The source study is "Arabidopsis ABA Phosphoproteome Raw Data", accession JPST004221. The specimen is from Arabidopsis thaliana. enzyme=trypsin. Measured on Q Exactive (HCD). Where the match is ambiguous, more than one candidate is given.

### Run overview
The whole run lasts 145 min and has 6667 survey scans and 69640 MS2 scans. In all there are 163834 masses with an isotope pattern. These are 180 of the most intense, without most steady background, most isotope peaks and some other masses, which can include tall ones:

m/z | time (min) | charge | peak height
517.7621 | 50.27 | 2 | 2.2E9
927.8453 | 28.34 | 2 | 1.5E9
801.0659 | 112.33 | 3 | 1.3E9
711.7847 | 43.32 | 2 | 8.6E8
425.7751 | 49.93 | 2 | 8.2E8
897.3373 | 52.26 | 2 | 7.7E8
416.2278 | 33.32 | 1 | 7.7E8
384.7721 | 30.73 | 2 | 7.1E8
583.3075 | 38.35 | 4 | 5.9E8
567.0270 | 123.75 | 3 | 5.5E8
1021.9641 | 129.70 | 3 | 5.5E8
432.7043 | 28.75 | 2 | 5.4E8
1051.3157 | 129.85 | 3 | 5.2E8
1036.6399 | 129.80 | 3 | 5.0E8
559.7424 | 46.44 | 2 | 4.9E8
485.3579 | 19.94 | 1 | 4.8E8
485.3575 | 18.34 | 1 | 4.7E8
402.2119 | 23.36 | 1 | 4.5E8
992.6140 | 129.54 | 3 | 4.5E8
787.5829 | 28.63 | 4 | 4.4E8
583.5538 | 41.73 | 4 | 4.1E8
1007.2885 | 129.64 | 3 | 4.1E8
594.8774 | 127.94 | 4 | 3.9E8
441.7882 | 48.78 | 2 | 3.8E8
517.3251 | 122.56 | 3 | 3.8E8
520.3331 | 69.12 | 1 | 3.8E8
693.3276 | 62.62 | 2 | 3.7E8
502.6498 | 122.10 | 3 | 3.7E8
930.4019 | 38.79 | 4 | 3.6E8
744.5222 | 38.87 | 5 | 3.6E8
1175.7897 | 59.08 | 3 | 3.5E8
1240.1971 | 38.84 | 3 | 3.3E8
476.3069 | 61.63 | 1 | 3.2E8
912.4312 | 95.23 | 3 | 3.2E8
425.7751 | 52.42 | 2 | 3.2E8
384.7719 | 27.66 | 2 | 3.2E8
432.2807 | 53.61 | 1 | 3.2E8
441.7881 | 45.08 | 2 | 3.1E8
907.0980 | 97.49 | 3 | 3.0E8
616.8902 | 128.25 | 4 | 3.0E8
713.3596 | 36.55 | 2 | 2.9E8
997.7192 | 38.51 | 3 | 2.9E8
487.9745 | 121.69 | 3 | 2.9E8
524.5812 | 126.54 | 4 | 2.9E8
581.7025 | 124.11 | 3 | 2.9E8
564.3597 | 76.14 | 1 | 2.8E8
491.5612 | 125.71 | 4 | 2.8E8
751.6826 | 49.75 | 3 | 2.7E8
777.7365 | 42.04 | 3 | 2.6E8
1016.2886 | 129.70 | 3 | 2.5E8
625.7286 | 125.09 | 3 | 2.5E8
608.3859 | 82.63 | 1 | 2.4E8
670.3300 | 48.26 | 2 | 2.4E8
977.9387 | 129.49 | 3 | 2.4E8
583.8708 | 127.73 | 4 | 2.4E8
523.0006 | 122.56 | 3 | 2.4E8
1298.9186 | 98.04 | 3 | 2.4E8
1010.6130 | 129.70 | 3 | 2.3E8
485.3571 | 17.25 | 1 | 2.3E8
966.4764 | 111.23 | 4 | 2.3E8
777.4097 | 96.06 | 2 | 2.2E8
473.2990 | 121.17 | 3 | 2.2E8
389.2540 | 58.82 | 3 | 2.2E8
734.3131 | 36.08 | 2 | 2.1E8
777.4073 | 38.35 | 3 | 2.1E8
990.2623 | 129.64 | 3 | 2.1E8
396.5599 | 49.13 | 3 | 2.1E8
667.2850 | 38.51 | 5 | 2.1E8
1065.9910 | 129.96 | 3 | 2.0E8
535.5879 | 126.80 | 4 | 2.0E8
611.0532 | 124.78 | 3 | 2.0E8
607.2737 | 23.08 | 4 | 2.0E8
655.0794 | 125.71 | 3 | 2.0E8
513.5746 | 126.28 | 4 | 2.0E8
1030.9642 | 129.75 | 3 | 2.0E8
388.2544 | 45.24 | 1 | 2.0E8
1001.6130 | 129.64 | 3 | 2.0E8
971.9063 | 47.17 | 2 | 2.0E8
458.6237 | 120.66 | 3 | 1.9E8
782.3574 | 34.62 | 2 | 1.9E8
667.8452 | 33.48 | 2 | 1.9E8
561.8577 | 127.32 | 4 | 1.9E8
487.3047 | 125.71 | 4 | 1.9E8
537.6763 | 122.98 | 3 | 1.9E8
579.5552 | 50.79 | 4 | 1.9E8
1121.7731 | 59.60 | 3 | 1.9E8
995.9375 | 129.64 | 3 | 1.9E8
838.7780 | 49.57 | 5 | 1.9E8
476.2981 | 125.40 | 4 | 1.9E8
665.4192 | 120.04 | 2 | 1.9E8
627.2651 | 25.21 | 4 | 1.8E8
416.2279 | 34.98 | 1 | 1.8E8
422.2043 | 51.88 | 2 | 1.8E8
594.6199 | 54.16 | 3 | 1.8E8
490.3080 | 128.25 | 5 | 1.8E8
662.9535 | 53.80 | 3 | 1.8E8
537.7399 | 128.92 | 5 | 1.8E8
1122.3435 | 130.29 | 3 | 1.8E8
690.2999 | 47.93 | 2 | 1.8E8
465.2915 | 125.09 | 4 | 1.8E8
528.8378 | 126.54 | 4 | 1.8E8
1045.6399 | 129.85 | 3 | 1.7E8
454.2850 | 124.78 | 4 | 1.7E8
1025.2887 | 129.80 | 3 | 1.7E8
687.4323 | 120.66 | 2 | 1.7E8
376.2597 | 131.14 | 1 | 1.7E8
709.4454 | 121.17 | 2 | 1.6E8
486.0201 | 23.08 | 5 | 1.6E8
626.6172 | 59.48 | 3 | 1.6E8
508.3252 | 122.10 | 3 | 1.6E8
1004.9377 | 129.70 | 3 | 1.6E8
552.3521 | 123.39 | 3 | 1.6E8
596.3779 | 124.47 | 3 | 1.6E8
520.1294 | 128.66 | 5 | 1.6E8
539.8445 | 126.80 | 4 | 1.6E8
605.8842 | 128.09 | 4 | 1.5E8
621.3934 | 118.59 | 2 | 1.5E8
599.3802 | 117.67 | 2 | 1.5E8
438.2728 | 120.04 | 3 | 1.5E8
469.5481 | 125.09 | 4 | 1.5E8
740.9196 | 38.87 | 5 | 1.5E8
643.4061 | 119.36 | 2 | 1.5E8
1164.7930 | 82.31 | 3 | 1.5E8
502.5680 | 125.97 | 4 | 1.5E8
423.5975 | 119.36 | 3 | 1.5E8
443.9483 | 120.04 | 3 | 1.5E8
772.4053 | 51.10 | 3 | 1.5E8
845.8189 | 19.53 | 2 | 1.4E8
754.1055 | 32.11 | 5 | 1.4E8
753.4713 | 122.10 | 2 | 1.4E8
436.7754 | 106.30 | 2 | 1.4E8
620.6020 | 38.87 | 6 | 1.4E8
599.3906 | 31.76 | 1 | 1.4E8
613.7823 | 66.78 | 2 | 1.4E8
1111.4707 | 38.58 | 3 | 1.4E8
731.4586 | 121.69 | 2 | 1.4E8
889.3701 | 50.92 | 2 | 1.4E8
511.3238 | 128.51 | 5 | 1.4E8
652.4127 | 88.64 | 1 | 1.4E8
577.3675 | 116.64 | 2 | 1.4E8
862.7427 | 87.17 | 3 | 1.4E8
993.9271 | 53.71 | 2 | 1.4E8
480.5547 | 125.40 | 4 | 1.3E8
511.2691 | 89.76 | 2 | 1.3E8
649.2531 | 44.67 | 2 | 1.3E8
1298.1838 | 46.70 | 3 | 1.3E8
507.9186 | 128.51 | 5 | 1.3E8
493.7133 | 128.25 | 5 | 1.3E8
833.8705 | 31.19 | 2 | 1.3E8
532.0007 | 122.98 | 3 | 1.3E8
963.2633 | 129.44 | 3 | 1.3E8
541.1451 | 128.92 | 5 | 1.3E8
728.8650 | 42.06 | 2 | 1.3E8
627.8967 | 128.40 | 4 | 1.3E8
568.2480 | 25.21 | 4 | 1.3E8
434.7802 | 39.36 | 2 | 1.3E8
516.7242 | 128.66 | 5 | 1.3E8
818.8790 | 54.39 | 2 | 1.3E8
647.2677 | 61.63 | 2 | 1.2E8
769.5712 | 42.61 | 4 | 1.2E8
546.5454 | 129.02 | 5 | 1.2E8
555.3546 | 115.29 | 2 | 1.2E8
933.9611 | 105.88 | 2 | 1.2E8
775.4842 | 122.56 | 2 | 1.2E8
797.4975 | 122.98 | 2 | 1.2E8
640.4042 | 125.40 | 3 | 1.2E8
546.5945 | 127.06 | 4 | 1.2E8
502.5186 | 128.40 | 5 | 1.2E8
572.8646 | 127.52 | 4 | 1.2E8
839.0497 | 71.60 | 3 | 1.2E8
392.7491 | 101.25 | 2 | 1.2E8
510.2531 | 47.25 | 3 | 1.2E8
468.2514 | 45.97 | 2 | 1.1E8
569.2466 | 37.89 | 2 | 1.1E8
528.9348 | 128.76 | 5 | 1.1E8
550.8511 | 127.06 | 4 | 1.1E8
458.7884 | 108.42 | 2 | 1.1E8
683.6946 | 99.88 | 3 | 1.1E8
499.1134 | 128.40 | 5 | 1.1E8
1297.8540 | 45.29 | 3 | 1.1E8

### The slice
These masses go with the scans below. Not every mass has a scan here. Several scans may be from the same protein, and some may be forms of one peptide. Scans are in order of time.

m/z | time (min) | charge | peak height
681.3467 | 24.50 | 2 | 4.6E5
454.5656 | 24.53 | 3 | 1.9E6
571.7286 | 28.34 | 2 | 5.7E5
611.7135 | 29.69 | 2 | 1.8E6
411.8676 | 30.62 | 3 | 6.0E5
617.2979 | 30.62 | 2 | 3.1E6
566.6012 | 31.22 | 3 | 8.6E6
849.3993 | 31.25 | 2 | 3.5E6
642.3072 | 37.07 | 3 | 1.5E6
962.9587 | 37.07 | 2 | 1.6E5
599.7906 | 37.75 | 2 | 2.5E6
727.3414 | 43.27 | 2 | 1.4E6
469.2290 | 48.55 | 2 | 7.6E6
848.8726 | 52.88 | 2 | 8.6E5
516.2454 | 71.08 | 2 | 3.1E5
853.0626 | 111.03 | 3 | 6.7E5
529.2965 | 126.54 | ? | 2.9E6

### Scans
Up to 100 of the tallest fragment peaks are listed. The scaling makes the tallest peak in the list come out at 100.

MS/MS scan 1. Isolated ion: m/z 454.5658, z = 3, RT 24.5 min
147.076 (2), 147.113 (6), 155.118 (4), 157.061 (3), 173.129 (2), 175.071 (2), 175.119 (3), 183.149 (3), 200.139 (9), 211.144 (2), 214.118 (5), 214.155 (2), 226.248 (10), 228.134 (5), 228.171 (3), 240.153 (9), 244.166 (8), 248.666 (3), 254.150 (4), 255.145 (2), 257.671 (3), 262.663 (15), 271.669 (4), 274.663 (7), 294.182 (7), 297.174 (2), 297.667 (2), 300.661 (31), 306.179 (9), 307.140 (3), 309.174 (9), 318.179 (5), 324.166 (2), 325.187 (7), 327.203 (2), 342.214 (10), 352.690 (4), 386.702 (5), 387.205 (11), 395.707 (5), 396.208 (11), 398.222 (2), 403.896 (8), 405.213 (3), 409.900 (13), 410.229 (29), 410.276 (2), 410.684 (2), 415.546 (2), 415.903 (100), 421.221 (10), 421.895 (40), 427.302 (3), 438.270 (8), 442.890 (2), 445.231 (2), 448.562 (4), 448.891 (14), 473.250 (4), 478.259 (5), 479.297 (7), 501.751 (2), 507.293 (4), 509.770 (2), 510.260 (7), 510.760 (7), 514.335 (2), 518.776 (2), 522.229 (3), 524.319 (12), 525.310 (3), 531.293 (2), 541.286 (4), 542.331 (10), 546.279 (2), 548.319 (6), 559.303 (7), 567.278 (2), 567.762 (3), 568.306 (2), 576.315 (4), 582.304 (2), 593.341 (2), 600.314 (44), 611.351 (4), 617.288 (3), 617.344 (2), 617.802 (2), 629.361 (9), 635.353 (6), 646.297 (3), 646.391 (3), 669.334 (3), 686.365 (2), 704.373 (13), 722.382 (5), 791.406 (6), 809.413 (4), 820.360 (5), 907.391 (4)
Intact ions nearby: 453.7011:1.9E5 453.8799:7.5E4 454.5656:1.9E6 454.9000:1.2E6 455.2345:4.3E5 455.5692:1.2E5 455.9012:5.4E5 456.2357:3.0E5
Matched peaks:
147.113: y(1)
294.182: y(2)
479.297: y(4)
240.153: y(4)^2+
646.297: y(5)
820.360: y(7)
410.684: y(7)^2+
907.391: y(8)
567.762: y(10)^2+
228.171: b(2)
342.214: b(3)
542.331: b(5)
271.669: b(5)^2+
629.361: b(6)
548.319: y(5)-98
274.663: y(5)-98^2+
635.353: y(6)-98
318.179: y(6)-98^2+
722.382: y(7)-98
809.413: y(8)-98
405.213: y(8)-98^2+
518.776: y(10)-98^2+
568.306: y(11)-98^2+
211.144: b(2)-17
325.187: b(3)-17
438.270: b(4)-17
524.319: b(5)-18
262.663: b(5)-18^2+
611.351: b(6)-18
306.179: b(6)-18^2+
559.303: b(11)-98^2+
514.335: a(5)
448.562: parent-18^3+
448.891: parent-17^3+
327.203: VNL internal
Possible identities:
  KVNLSSSS[Phospho]GKFK (0.98)

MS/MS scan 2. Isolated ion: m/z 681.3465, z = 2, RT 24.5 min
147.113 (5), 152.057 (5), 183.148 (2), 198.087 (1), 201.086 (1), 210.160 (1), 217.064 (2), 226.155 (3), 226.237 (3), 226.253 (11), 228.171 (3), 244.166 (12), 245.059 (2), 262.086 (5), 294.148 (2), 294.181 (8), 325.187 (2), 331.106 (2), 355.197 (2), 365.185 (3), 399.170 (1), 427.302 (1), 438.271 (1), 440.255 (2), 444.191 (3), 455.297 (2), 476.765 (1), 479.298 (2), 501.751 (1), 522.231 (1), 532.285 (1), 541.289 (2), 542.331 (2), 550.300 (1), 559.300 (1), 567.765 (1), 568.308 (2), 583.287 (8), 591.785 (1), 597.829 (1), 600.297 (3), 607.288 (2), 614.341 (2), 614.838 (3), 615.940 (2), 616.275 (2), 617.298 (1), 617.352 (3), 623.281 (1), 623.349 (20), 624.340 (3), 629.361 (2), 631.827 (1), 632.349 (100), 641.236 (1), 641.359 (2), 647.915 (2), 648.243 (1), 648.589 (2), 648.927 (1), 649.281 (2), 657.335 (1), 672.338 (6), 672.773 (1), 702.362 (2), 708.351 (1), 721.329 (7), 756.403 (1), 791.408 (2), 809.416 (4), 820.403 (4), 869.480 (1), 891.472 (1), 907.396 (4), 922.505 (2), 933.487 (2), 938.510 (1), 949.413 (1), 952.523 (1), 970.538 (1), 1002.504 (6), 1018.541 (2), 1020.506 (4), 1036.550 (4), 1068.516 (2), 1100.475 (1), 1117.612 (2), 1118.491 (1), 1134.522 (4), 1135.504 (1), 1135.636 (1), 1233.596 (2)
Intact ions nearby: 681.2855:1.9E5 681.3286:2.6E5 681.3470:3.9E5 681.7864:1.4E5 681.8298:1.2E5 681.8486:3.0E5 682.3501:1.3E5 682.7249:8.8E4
The same neutral mass as scan 1, at another charge and at about the same time. A modification may sit on another residue here, which would move the fragments between the two sites. Recurring here: scan 1's b(2), b(5), b(6), y(1), y(2), y(4), y(8) and y(10)^2+.
Matched peaks:
147.113: y(1)
294.181: y(2)
479.298: y(4)
907.396: y(8)
1134.522: y(10)
567.765: y(10)^2+
1233.596: y(11)
617.298: y(11)^2+
228.171: b(2)
455.297: b(4)
542.331: b(5)
629.361: b(6)
1068.516: b(10)
809.416: y(8)-98
922.505: y(9)-98
1036.550: y(10)-98
568.308: y(11)-98^2+
210.160: b(2)-18
325.187: b(3)-17
438.271: b(4)-17
970.538: b(10)-98
1117.612: b(11)-98
559.300: b(11)-98^2+
427.302: a(4)
672.338: parent-18^2+
Possible identities:
  KVNLSSS[Phospho]SGKFK (0.50)
  KVNLSSSS[Phospho]GKFK (0.40)
  KVNLSS[Phospho]SSGKFK (0.05)
The peaks do not settle the modification site.

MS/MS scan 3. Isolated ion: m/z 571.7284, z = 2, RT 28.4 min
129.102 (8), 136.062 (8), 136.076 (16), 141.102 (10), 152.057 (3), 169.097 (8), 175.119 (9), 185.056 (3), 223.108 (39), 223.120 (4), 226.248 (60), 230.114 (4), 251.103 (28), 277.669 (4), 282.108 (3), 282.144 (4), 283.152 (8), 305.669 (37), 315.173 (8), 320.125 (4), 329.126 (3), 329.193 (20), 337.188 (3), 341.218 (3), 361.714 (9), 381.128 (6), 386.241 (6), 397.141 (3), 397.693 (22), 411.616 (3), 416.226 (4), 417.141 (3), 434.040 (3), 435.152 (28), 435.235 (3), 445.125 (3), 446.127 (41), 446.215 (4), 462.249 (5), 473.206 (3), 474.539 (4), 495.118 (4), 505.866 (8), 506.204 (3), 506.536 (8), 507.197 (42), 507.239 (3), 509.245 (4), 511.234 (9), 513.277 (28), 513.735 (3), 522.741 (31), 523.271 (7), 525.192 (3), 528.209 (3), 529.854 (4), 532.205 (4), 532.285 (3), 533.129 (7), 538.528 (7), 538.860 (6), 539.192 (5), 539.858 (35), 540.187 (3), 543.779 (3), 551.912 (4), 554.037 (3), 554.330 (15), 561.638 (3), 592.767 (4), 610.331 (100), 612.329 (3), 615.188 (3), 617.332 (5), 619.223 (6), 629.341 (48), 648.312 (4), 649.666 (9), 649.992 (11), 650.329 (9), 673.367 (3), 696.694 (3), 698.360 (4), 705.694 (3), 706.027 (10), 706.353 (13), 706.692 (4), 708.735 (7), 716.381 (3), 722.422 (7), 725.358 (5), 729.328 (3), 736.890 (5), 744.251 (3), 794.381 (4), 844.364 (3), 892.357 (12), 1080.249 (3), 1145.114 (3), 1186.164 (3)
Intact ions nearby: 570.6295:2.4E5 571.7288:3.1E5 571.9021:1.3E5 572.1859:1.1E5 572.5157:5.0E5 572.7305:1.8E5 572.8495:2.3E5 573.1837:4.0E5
Matched peaks:
175.119: y(1)
329.193: y(3)
416.226: y(4)
513.277: y(5)
610.331: y(6)
305.669: y(6)^2+
725.358: y(7)
892.357: y(8)
528.209: y(9)^2+
251.103: b(2)
533.129: b(4)
794.381: y(8)-98
397.693: y(8)-98^2+
320.125: b(3)-98
435.152: b(4)-98
532.205: b(5)-98
223.108: a(2)
522.741: parent-98^2+
282.144: PPS internal
136.076: immonium Y
Possible identities:
  SYS[Phospho]DPPSPGR (0.99)

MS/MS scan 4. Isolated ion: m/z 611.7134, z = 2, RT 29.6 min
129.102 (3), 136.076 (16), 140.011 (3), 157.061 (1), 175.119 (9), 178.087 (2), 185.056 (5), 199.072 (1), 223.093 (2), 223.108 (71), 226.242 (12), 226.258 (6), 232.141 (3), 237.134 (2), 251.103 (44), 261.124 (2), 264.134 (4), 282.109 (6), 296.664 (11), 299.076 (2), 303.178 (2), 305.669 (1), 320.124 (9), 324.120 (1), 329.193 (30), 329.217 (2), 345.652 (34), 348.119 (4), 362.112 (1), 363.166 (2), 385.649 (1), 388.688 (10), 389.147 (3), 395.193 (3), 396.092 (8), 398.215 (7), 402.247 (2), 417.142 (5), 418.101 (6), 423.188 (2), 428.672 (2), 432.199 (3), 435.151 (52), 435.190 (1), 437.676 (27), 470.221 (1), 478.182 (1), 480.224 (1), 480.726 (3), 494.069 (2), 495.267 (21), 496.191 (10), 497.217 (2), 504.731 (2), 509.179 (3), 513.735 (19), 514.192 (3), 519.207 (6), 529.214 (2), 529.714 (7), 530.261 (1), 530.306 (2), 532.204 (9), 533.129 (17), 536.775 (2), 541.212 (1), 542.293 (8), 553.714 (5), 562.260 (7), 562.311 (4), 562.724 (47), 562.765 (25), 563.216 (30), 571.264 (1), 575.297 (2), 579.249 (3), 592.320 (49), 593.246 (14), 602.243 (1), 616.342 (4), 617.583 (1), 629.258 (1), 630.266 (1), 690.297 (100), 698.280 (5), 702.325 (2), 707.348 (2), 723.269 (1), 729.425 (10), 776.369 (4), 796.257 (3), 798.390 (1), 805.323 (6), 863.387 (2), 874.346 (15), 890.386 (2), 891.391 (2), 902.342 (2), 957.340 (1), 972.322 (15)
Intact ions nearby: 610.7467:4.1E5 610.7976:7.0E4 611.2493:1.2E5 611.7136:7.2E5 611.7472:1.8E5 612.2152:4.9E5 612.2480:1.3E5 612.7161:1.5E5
Against scan 3, the neutral mass is about 79.97 Da heavier. Recurring here: that scan's b(2), b(4), y(1) and y(3). Shifted by that mass, divided by the ion's charge: that scan's y(4) to 496.191, y(5) to 593.246, y(6) to 690.297, y(6)^2+ to 345.652, y(7) to 805.323.
Matched peaks:
175.119: y(1)
232.141: y(2)
329.193: y(3)
496.191: y(4)
593.246: y(5)
690.297: y(6)
345.652: y(6)^2+
805.323: y(7)
972.322: y(8)
251.103: b(2)
418.101: b(3)
533.129: b(4)
398.215: y(4)-98
478.182: y(4)-18
495.267: y(5)-98
592.320: y(6)-98
296.664: y(6)-98^2+
707.348: y(7)-98
874.346: y(8)-98
437.676: y(8)-98^2+
519.207: y(9)-98^2+
320.124: b(3)-98
435.151: b(4)-98
532.204: b(5)-98
629.258: b(6)-98
796.257: b(7)-98
223.108: a(2)
562.724: parent-98^2+
362.112: PPS[Phospho] internal
136.076: immonium Y
Possible identities:
  SYS[Phospho]DPPS[Phospho]PGR (0.99)

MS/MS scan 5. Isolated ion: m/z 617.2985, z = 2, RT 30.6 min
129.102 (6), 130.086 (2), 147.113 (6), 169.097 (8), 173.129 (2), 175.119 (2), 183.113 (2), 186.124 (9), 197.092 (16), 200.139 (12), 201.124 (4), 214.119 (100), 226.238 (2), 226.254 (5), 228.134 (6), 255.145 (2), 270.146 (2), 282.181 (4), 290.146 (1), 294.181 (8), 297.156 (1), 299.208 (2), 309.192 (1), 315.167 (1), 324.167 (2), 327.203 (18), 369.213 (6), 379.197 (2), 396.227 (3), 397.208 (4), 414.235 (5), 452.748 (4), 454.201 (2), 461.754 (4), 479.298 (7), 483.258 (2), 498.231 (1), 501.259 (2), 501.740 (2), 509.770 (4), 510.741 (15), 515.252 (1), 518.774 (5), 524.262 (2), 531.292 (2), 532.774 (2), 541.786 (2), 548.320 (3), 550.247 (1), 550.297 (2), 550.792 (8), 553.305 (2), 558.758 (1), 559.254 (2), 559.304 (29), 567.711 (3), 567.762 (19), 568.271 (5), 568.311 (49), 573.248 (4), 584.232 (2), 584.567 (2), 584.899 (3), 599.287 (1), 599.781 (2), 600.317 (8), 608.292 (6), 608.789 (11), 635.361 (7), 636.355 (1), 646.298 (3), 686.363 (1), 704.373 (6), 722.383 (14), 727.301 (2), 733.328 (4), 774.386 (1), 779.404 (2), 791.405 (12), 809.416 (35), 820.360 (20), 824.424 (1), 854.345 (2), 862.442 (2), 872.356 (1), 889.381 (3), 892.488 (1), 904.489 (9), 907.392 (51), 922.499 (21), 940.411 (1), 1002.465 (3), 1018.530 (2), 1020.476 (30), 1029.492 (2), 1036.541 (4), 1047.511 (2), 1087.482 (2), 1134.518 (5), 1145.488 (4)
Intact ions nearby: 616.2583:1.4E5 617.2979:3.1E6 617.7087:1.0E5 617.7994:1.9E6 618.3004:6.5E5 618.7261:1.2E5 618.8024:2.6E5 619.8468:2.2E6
Against scan 1, the neutral mass is about 128.09 Da lighter. Recurring here: scan 1's y(1), y(2), y(4), y(5), y(7), y(8) and y(10)^2+. Moved by the same mass: that scan's b(3) to 214.119 (b(2) here), b(5) to 414.235 (b(4) here).
Matched peaks:
147.113: y(1)
294.181: y(2)
479.298: y(4)
646.298: y(5)
733.328: y(6)
820.360: y(7)
907.392: y(8)
454.201: y(8)^2+
1020.476: y(9)
510.741: y(9)^2+
1134.518: y(10)
567.762: y(10)^2+
214.119: b(2)
327.203: b(3)
414.235: b(4)
940.411: b(9)
1087.482: b(10)
129.102: y(1)-18
130.086: y(1)-17
548.320: y(5)-98
722.383: y(7)-98
809.416: y(8)-98
889.381: y(8)-18
922.499: y(9)-98
1002.465: y(9)-18
461.754: y(9)-98^2+
501.740: y(9)-18^2+
1036.541: y(10)-98
518.774: y(10)-98^2+
558.758: y(10)-18^2+
559.254: y(10)-17^2+
197.092: b(2)-17
309.192: b(3)-18
396.227: b(4)-18
397.208: b(4)-17
483.258: b(5)-18
186.124: a(2)
299.208: a(3)
568.311: parent-98^2+
608.292: parent-18^2+
608.789: parent-17^2+
173.129: LS-28 internal
183.113: LS-18 internal
200.139: NL-28 internal
201.124: LS internal
228.134: NL internal
297.156: NLS-18 internal
315.167: NLS internal
Possible identities:
  VNLSSSS[Phospho]GKFK (0.95)

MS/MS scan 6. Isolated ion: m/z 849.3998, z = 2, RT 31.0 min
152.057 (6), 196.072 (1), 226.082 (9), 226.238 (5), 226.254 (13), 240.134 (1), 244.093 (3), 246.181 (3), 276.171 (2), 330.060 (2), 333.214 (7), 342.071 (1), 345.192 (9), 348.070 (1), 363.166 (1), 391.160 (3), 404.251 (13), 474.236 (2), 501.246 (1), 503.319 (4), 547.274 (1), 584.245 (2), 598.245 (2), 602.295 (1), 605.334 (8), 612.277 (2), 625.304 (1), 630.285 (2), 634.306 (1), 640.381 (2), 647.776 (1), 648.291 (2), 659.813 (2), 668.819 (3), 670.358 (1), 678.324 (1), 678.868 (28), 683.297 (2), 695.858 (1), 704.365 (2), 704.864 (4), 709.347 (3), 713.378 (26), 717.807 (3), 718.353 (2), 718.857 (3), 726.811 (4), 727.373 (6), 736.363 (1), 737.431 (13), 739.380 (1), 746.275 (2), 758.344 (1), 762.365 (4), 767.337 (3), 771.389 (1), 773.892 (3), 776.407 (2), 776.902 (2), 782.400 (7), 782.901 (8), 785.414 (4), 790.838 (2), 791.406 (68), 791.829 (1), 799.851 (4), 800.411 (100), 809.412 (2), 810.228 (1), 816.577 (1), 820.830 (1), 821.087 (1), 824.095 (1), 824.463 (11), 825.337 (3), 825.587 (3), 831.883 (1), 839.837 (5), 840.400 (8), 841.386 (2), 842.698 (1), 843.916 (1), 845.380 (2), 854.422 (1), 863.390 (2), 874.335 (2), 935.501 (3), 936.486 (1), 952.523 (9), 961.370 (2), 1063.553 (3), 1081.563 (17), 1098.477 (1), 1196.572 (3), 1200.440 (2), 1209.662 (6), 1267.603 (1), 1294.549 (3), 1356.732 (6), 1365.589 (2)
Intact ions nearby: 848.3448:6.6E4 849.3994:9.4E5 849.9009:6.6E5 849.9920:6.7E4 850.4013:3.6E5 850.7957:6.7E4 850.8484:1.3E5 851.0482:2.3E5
Matched peaks:
246.181: y(2)
333.214: y(3)
404.251: y(4)
503.319: y(5)
640.381: y(6)
737.431: y(7)
824.463: y(8)
952.523: y(9)
1081.563: y(10)
1209.662: y(11)
605.334: y(11)^2+
1356.732: y(12)
678.868: y(12)^2+
762.365: y(13)^2+
342.071: b(3)
746.275: b(6)
874.335: b(7)
961.370: b(8)
598.245: b(10)^2+
1294.549: b(11)
647.776: b(11)^2+
1365.589: b(12)
683.297: b(12)^2+
726.811: b(13)^2+
935.501: y(9)-17
1063.553: y(10)-18
670.358: y(12)-17^2+
713.378: y(13)-98^2+
244.093: b(3)-98
391.160: b(4)-98
863.390: b(8)-98
1196.572: b(11)-98
1267.603: b(12)-98
634.306: b(12)-98^2+
717.807: b(13)-18^2+
767.337: b(14)-18^2+
800.411: parent-98^2+
840.400: parent-18^2+
276.171: FK internal
Possible identities:
  SSS[Phospho]FKEQSPHVASVK (0.99)

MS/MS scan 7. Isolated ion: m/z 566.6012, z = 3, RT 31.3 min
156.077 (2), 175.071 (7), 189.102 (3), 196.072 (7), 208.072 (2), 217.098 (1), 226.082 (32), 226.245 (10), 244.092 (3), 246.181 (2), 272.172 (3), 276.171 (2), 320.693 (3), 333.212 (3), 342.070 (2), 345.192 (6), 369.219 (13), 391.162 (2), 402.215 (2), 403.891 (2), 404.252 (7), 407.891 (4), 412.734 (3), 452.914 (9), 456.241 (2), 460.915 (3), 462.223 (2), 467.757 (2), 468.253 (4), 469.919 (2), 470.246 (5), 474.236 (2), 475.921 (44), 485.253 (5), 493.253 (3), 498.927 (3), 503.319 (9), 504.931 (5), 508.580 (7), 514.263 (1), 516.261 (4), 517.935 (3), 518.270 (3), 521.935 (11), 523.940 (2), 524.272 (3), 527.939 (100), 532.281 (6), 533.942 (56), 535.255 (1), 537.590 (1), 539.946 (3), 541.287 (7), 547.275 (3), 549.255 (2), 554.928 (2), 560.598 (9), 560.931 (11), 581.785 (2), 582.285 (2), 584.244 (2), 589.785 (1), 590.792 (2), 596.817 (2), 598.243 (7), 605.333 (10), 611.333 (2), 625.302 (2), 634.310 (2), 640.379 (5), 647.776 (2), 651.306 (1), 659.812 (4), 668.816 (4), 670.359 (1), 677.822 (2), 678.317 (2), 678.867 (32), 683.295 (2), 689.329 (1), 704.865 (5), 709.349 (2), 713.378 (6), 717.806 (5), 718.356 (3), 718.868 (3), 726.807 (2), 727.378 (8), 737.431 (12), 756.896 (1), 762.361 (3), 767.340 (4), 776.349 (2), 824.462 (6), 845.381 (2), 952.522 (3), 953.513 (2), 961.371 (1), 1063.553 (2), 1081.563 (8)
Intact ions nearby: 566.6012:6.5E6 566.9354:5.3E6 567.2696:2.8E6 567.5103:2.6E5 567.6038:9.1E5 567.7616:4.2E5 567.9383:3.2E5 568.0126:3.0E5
Same neutral mass as scan 6, at another charge and at about the same time. Shared peaks include scan 6's y(6), y(7), y(8), y(9), y(10), y(11)^2+, y(12)^2+ and y(13)^2+.
Matched peaks:
246.181: y(2)
333.212: y(3)
404.252: y(4)
503.319: y(5)
640.379: y(6)
320.693: y(6)^2+
737.431: y(7)
369.219: y(7)^2+
824.462: y(8)
412.734: y(8)^2+
952.522: y(9)
1081.563: y(10)
541.287: y(10)^2+
605.333: y(11)^2+
678.867: y(12)^2+
452.914: y(12)^3+
762.361: y(13)^2+
508.580: y(13)^3+
537.590: y(14)^3+
175.071: b(2)
342.070: b(3)
961.371: b(8)
598.243: b(10)^2+
647.776: b(11)^2+
683.295: b(12)^2+
726.807: b(13)^2+
776.349: b(14)^2+
467.757: y(9)-18^2+
468.253: y(9)-17^2+
1063.553: y(10)-18
532.281: y(10)-18^2+
596.817: y(11)-17^2+
670.359: y(12)-17^2+
713.378: y(13)-98^2+
756.896: y(14)-98^2+
244.092: b(3)-98
391.162: b(4)-98
549.255: b(10)-98^2+
634.310: b(12)-98^2+
677.822: b(13)-98^2+
717.806: b(13)-18^2+
767.340: b(14)-18^2+
533.942: parent-98^3+
560.598: parent-18^3+
560.931: parent-17^3+
276.171: FK internal
Possible identities:
  SSS[Phospho]FKEQSPHVASVK (0.98)

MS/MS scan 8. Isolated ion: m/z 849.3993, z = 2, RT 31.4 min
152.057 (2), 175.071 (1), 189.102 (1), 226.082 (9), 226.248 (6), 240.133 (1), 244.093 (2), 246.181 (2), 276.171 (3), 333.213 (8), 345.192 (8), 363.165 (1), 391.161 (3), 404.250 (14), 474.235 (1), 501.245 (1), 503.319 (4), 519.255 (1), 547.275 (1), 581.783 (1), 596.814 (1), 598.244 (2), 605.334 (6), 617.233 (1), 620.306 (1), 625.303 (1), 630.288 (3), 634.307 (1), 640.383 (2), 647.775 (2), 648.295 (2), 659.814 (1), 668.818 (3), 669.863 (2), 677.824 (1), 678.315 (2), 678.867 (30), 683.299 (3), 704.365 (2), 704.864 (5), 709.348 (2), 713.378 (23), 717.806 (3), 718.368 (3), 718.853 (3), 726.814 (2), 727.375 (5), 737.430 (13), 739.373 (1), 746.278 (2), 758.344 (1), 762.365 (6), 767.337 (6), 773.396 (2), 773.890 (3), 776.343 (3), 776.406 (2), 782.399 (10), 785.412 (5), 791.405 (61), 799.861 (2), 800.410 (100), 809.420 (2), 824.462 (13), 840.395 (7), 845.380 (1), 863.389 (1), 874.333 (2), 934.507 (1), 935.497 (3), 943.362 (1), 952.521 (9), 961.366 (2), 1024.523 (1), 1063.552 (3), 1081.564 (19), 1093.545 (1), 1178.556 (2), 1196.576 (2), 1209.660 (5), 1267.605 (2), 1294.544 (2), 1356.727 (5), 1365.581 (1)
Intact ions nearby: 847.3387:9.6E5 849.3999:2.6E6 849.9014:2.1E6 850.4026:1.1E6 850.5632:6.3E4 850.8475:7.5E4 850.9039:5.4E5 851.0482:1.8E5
The same precursor as scan 6 and at about the same time. Shared peaks include scan 6's y(8), y(9), y(10), y(11), y(11)^2+, y(12), y(12)^2+ and y(13)^2+.
Matched peaks:
246.181: y(2)
333.213: y(3)
404.250: y(4)
503.319: y(5)
640.383: y(6)
737.430: y(7)
824.462: y(8)
952.521: y(9)
1081.564: y(10)
1209.660: y(11)
605.334: y(11)^2+
1356.727: y(12)
678.867: y(12)^2+
762.365: y(13)^2+
175.071: b(2)
617.233: b(5)
746.278: b(6)
874.333: b(7)
961.366: b(8)
598.244: b(10)^2+
1294.544: b(11)
647.775: b(11)^2+
1365.581: b(12)
683.299: b(12)^2+
726.814: b(13)^2+
776.343: b(14)^2+
934.507: y(9)-18
935.497: y(9)-17
1063.552: y(10)-18
596.814: y(11)-17^2+
669.863: y(12)-18^2+
713.378: y(13)-98^2+
244.093: b(3)-98
391.161: b(4)-98
519.255: b(5)-98
648.295: b(6)-98
863.389: b(8)-98
943.362: b(8)-18
1196.576: b(11)-98
1267.605: b(12)-98
634.307: b(12)-98^2+
677.824: b(13)-98^2+
717.806: b(13)-18^2+
767.337: b(14)-18^2+
800.410: parent-98^2+
840.395: parent-18^2+
276.171: FK internal
Possible identities:
  SSS[Phospho]FKEQSPHVASVK (0.99)

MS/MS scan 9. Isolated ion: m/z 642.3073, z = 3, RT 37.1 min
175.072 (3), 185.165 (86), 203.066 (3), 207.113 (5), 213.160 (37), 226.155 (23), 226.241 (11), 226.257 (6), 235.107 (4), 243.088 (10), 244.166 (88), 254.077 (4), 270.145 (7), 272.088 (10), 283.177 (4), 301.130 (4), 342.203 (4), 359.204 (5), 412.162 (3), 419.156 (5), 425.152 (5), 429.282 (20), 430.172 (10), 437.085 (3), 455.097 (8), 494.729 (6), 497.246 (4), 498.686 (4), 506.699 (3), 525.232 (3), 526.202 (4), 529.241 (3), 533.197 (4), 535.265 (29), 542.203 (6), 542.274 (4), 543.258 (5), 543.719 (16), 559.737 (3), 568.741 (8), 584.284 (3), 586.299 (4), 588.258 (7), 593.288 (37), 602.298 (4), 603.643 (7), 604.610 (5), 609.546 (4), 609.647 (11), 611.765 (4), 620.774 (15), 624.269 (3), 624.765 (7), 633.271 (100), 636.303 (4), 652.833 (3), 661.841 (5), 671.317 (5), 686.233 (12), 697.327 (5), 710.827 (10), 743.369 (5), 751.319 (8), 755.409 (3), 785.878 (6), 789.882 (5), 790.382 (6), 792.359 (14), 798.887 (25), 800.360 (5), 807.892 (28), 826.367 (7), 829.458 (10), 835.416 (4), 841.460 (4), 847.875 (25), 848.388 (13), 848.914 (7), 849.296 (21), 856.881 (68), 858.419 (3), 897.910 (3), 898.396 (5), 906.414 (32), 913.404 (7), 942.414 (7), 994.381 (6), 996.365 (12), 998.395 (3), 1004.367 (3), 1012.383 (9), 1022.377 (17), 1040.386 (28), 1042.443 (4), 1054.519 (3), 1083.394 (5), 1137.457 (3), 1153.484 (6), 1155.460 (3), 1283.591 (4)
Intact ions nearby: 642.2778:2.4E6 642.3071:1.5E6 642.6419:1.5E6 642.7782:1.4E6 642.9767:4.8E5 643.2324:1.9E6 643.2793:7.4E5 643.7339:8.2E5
Matched peaks:
429.282: y(4)
697.327: y(6)
826.367: y(7)
913.404: y(8)
1042.443: y(9)
1283.591: y(11)
710.827: y(12)^2+
792.359: y(13)^2+
856.881: y(14)^2+
906.414: y(15)^2+
604.610: y(15)^3+
213.160: b(2)
342.203: b(3)
755.409: b(6)
1153.484: y(10)-17
661.841: y(12)-98^2+
743.369: y(13)-98^2+
807.892: y(14)-98^2+
847.875: y(14)-18^2+
897.910: y(15)-17^2+
185.165: a(2)
609.647: parent-98^3+
636.303: parent-18^3+
283.177: PGK internal
412.162: EYH-18 internal
430.172: EYH internal
529.241: VEYH internal
542.274: YHIQ internal
543.258: EYHI internal
Possible identities:
  IVEYHIQESETS[Phospho]PGKK (0.90)
  IVEYHIQESET[Phospho]SPGKK (0.10)
The peaks do not settle the modification site.

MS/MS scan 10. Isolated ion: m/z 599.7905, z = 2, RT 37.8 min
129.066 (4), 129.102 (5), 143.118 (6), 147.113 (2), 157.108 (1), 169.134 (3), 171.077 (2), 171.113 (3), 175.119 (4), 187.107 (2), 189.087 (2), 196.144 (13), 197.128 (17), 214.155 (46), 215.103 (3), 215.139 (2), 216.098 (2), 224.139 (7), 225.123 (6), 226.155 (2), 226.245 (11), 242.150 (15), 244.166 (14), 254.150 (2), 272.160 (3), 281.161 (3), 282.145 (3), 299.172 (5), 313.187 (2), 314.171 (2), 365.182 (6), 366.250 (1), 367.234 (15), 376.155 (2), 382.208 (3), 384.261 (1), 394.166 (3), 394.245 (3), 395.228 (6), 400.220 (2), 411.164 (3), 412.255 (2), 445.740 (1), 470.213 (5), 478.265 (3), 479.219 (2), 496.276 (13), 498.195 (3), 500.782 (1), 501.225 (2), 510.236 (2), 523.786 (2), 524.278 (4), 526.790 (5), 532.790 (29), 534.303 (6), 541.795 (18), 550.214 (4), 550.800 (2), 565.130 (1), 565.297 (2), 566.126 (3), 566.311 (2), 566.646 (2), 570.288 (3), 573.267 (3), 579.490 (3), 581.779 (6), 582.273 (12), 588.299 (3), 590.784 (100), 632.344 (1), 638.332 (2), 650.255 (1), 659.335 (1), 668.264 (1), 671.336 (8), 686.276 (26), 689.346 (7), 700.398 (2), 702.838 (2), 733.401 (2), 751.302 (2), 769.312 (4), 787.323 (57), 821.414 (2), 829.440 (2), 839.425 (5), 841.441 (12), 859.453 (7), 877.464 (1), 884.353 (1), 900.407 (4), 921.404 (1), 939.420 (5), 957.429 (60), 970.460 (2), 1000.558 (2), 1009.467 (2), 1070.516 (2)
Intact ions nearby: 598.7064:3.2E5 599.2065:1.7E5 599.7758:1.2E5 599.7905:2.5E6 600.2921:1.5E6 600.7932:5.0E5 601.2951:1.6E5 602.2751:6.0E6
Matched peaks:
147.113: y(1)
244.166: y(2)
411.164: y(3)
498.195: y(4)
686.276: y(6)
787.323: y(7)
394.166: y(7)^2+
900.407: y(8)
957.429: y(9)
479.219: y(9)^2+
1070.516: y(10)
242.150: b(2)
299.172: b(3)
412.255: b(4)
129.102: y(1)-18
226.155: y(2)-18
313.187: y(3)-98
400.220: y(4)-98
588.299: y(6)-98
668.264: y(6)-18
689.346: y(7)-98
769.312: y(7)-18
859.453: y(9)-98
939.420: y(9)-18
470.213: y(9)-18^2+
224.139: b(2)-18
225.123: b(2)-17
281.161: b(3)-18
282.145: b(3)-17
394.245: b(4)-18
395.228: b(4)-17
496.276: b(5)-17
214.155: a(2)
384.261: a(4)
550.800: parent-98^2+
590.784: parent-18^2+
143.118: IG-28 internal
171.077: TS-18 internal
171.113: IG internal
189.087: TS internal
197.128: LT-18 internal
215.139: LT internal
254.150: GLT-18 internal
272.160: GLT internal
Possible identities:
  QIGLTSTSS[Phospho]PK (0.95)

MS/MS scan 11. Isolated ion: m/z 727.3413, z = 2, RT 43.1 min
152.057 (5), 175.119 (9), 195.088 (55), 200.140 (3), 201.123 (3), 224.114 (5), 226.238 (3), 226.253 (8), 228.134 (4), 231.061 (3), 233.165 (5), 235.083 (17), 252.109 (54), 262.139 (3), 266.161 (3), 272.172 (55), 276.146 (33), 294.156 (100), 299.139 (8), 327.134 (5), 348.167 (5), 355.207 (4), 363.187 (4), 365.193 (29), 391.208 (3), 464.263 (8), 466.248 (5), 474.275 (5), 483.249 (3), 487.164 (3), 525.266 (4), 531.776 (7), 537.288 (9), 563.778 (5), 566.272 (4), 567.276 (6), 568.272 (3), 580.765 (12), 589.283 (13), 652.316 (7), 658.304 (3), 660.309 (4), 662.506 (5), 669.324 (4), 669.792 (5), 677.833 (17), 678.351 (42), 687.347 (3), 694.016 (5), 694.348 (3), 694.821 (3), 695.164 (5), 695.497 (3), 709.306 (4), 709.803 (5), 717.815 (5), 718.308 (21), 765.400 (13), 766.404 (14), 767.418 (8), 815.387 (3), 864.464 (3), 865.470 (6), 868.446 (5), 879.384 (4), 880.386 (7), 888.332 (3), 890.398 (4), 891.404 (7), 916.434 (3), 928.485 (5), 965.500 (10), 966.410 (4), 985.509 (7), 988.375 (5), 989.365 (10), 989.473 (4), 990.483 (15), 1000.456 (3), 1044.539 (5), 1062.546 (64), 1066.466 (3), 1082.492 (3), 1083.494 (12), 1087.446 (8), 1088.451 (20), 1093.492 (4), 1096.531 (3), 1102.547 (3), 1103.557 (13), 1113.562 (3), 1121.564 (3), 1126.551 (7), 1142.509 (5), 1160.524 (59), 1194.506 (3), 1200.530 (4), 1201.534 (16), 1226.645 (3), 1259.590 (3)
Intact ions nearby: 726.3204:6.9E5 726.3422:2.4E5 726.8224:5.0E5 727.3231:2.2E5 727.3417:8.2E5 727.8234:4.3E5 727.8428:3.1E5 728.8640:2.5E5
Matched peaks:
262.139: y(2)
363.187: y(3)
589.283: y(5)
966.410: y(8)
1160.524: y(10)
580.765: y(10)^2+
1259.590: y(11)
195.088: b(2)
294.156: b(3)
391.208: b(4)
658.304: y(6)-98
868.446: y(8)-98
965.500: y(9)-98
483.249: y(9)-98^2+
1062.546: y(10)-98
1142.509: y(10)-18
531.776: y(10)-98^2+
276.146: b(3)-18
767.418: b(8)-98
864.464: b(9)-98
266.161: a(3)
678.351: parent-98^2+
Possible identities:
  HGVPPPLS[Phospho]PETDK (0.99)
Probable second peptide in the scan: YYC[Carbamidomethyl]TVIDAPGHR/2 at m/z 726.34, with y(1) 175.119, b(2) 327.134, y(4) 466.248, b(3) 487.164, y(5) 537.288, y(6) 652.316, y(7) 765.400

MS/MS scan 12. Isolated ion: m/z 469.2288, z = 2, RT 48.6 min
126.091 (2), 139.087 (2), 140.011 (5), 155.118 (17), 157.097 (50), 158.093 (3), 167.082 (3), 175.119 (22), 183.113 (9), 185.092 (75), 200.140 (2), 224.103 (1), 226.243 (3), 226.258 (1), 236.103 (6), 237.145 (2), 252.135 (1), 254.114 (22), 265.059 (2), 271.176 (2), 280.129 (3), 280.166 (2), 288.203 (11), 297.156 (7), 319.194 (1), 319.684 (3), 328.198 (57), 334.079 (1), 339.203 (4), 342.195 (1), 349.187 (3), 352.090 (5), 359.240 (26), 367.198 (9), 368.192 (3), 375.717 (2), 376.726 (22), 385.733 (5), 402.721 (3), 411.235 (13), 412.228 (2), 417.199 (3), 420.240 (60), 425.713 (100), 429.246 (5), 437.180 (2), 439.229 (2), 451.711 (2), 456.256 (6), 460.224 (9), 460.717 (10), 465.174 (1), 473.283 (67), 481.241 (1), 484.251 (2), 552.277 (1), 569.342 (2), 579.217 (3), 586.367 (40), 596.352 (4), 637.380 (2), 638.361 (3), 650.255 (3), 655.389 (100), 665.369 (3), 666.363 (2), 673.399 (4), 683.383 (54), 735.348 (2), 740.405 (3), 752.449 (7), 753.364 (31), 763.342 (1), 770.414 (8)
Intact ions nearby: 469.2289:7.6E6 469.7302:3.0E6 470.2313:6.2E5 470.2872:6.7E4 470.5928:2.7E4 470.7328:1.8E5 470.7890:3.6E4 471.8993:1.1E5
Matched peaks:
175.119: y(1)
288.203: y(2)
359.240: y(3)
473.283: y(4)
237.145: y(4)^2+
586.367: y(5)
753.364: y(6)
425.713: y(7)^2+
185.092: b(2)
352.090: b(3)
465.174: b(4)
579.217: b(5)
650.255: b(6)
763.342: b(7)
158.093: y(1)-17
271.176: y(2)-17
456.256: y(4)-17
569.342: y(5)-17
655.389: y(6)-98
735.348: y(6)-18
328.198: y(6)-98^2+
752.449: y(7)-98
376.726: y(7)-98^2+
417.199: y(7)-17^2+
167.082: b(2)-18
254.114: b(3)-98
334.079: b(3)-18
367.198: b(4)-98
481.241: b(5)-98
552.277: b(6)-98
157.097: a(2)
437.180: a(4)
420.240: parent-98^2+
460.224: parent-18^2+
460.717: parent-17^2+
265.059: PS[Phospho] internal
Possible identities:
  SPS[Phospho]LNALR (0.99)

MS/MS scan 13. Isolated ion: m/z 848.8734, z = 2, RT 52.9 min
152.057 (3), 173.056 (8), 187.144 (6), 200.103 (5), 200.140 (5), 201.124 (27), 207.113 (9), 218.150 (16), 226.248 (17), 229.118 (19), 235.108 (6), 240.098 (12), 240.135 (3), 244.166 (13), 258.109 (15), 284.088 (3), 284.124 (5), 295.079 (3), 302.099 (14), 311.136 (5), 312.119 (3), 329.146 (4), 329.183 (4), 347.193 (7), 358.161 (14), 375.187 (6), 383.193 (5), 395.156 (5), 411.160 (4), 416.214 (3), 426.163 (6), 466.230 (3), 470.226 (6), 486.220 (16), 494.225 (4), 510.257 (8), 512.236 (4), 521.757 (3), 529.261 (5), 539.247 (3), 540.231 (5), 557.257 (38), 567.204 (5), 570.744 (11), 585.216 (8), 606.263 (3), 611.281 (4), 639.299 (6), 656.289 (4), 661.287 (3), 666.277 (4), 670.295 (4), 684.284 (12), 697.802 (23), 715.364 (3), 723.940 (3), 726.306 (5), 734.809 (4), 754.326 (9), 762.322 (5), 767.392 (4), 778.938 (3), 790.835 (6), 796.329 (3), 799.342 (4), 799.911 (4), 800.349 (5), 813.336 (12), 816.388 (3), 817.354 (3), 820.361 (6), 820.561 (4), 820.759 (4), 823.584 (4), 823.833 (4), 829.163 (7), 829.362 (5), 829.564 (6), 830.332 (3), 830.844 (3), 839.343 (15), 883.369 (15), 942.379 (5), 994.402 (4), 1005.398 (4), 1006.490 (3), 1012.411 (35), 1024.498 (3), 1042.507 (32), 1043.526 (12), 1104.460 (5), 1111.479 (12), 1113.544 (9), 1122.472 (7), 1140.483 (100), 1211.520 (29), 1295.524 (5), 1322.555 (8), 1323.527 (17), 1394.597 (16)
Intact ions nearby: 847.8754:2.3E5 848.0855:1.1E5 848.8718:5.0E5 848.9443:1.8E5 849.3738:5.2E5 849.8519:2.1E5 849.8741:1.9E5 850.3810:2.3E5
Matched peaks:
244.166: y(2)
411.160: y(3)
611.281: y(5)
726.306: y(6)
813.336: y(7)
942.379: y(8)
1140.483: y(10)
570.744: y(10)^2+
1211.520: y(11)
606.263: y(11)^2+
670.295: y(12)^2+
734.809: y(13)^2+
229.118: b(2)
358.161: b(3)
486.220: b(4)
557.257: b(5)
715.364: y(7)-98
1042.507: y(10)-98
1122.472: y(10)-18
521.757: y(10)-98^2+
1113.544: y(11)-98
1322.555: y(12)-17
661.287: y(12)-18^2+
539.247: b(5)-18
540.231: b(5)-17
201.124: a(2)
529.261: a(5)
200.103: QA internal
240.098: EQ-18 internal
258.109: EQ internal
311.136: EQA-18 internal
329.146: EQA internal
Possible identities:
  DIEQAPTESDSLS[Phospho]PK (0.98)

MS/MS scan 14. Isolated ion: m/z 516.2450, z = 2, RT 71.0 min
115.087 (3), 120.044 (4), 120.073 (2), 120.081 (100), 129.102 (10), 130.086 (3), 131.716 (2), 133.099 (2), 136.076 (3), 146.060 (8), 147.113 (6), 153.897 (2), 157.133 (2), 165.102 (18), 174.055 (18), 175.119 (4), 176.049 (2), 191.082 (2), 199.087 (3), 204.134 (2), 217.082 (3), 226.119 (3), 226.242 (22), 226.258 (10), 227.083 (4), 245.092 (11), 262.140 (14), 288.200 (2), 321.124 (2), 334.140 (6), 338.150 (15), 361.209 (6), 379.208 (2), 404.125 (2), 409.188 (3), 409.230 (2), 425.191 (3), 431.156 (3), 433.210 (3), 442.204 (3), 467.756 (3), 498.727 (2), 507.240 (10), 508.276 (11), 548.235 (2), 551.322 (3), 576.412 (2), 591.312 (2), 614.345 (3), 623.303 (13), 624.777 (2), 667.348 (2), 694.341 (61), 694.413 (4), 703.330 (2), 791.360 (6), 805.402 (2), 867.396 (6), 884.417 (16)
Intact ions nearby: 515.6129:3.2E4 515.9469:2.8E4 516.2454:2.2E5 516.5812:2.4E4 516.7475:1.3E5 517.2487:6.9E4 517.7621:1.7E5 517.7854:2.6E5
Matched peaks:
147.113: y(1)
262.140: y(2)
361.209: y(3)
508.276: y(4)
623.303: y(5)
694.341: y(6)
884.417: y(7)
338.150: b(2)
409.188: b(3)
129.102: y(1)-18
130.086: y(1)-17
867.396: y(7)-17
507.240: parent-18^2+
334.140: ADF internal
433.210: ADFV internal
120.081: immonium F
Possible identities:
  FW[Trp->Kynurenin]ADFVDK (0.90)

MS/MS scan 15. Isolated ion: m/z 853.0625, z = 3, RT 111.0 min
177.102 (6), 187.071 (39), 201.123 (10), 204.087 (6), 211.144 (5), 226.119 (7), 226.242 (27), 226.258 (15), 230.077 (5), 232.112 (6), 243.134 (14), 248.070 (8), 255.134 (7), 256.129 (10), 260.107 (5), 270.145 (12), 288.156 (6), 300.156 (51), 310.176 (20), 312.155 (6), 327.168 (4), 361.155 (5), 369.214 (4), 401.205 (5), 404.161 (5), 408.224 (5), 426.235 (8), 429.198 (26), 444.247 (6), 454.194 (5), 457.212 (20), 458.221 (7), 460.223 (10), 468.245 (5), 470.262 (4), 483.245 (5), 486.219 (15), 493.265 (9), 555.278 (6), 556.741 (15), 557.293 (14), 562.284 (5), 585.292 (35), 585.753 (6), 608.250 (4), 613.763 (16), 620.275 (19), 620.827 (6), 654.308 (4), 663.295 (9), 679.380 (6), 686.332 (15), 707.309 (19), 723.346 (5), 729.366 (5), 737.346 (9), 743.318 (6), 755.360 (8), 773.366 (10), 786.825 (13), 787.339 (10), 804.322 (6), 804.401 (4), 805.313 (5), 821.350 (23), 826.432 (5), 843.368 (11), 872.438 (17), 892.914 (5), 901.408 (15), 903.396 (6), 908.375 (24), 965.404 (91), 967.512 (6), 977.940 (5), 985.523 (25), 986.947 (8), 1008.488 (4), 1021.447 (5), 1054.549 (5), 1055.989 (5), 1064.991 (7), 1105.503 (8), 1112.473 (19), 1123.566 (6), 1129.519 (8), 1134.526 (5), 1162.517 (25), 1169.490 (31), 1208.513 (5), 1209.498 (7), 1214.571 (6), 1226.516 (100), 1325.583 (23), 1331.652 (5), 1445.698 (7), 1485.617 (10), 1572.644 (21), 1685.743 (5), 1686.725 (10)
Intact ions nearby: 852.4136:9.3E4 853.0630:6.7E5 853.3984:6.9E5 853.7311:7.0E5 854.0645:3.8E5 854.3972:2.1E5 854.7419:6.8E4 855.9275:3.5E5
Matched peaks:
310.176: y(2)
457.212: y(3)
620.275: y(4)
707.309: y(5)
821.350: y(6)
908.375: y(7)
965.404: y(8)
1112.473: y(9)
556.741: y(9)^2+
1169.490: y(10)
1226.516: y(11)
613.763: y(11)^2+
1325.583: y(12)
663.295: y(12)^2+
1485.617: y(13)
743.318: y(13)^2+
1572.644: y(14)
786.825: y(14)^2+
1685.743: y(15)
843.368: y(15)^2+
892.914: y(16)^2+
986.947: y(18)^2+
1064.991: y(20)^2+
1129.519: y(21)^2+
187.071: b(2)
300.156: b(3)
429.198: b(4)
486.219: b(5)
585.292: b(6)
686.332: b(7)
773.366: b(8)
872.438: b(9)
985.523: b(10)
1331.652: b(13)
1445.698: b(15)
804.322: y(6)-17
901.408: y(8)-64
1105.503: y(10)-64
1162.517: y(11)-64
1208.513: y(11)-18
1209.498: y(11)-17
977.940: y(18)-18^2+
1055.989: y(20)-18^2+
755.360: b(8)-18
967.512: b(10)-18
1054.549: b(11)-18
1214.571: b(12)-18
401.205: a(4)
557.293: a(6)
201.123: VT internal
232.112: C[Carbamidomethyl]V-28 internal
243.134: LE internal
248.070: SC[Carbamidomethyl] internal
260.107: C[Carbamidomethyl]V internal
270.145: VTS-18 internal
288.156: VTS internal
361.155: ISC[Carbamidomethyl] internal
404.161: SC[Carbamidomethyl]VG internal
460.223: VISC[Carbamidomethyl] internal
Possible identities:
  DALEGVTSVISC[Carbamidomethyl]VGGFGSNSYM[Oxidation]YK (0.99)

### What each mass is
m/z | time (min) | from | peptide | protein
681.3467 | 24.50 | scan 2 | KVNLSSS[Phospho]SGKFK (site uncertain) | PUX2
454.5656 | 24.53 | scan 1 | KVNLSSSS[Phospho]GKFK | PUX2
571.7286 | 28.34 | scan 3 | SYS[Phospho]DPPSPGR | IP5P3
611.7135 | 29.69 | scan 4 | SYS[Phospho]DPPS[Phospho]PGR | IP5P3
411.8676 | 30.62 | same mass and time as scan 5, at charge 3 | VNLSSSS[Phospho]GKFK | PUX2
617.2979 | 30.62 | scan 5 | VNLSSSS[Phospho]GKFK | PUX2
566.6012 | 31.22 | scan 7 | SSS[Phospho]FKEQSPHVASVK | hypothetical protein (A0A7G2EUI3)
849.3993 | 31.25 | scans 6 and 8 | SSS[Phospho]FKEQSPHVASVK | hypothetical protein (A0A7G2EUI3)
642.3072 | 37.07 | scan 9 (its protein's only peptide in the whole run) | IVEYHIQESETS[Phospho]PGKK (site uncertain) | MUK11.15 (rests on one peptide)
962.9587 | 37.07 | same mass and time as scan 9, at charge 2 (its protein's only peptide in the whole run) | IVEYHIQESETS[Phospho]PGKK (site uncertain) | MUK11.15 (rests on one peptide)
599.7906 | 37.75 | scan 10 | QIGLTSTSS[Phospho]PK | hypothetical protein (A0A7G2EUI3)
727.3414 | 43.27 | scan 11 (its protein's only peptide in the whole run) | HGVPPPLS[Phospho]PETDK | LRK10L-1.3 (rests on one peptide)
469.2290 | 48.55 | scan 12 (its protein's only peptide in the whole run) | SPS[Phospho]LNALR | CML42 (or a close relative) (rests on one peptide)
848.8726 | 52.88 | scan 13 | DIEQAPTESDSLS[Phospho]PK | hypothetical protein (A0A7G2EUI3)
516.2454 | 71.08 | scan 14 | FW[Trp->Kynurenin]ADFVDK | GSTU20
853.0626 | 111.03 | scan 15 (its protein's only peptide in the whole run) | DALEGVTSVISC[Carbamidomethyl]VGGFGSNSYM[Oxidation]YK | protein-serine/threonine phosphatase (A0A7G2F6K7) (rests on one peptide)
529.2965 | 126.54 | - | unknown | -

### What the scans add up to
- Scans 1, 2 and 5: 2 peptides of Plant UBX domain-containing protein 2 (PUX2, Q9ZU93). These scans cover residues 14-25 of its 458 residues.
- Scans 6, 7, 8, 10 and 13: 3 peptides of hypothetical protein (AT9943_LOCUS14216, A0A7G2EUI3). These scans cover residues 342-352, 926-940 and 959-973 of its 1123 residues.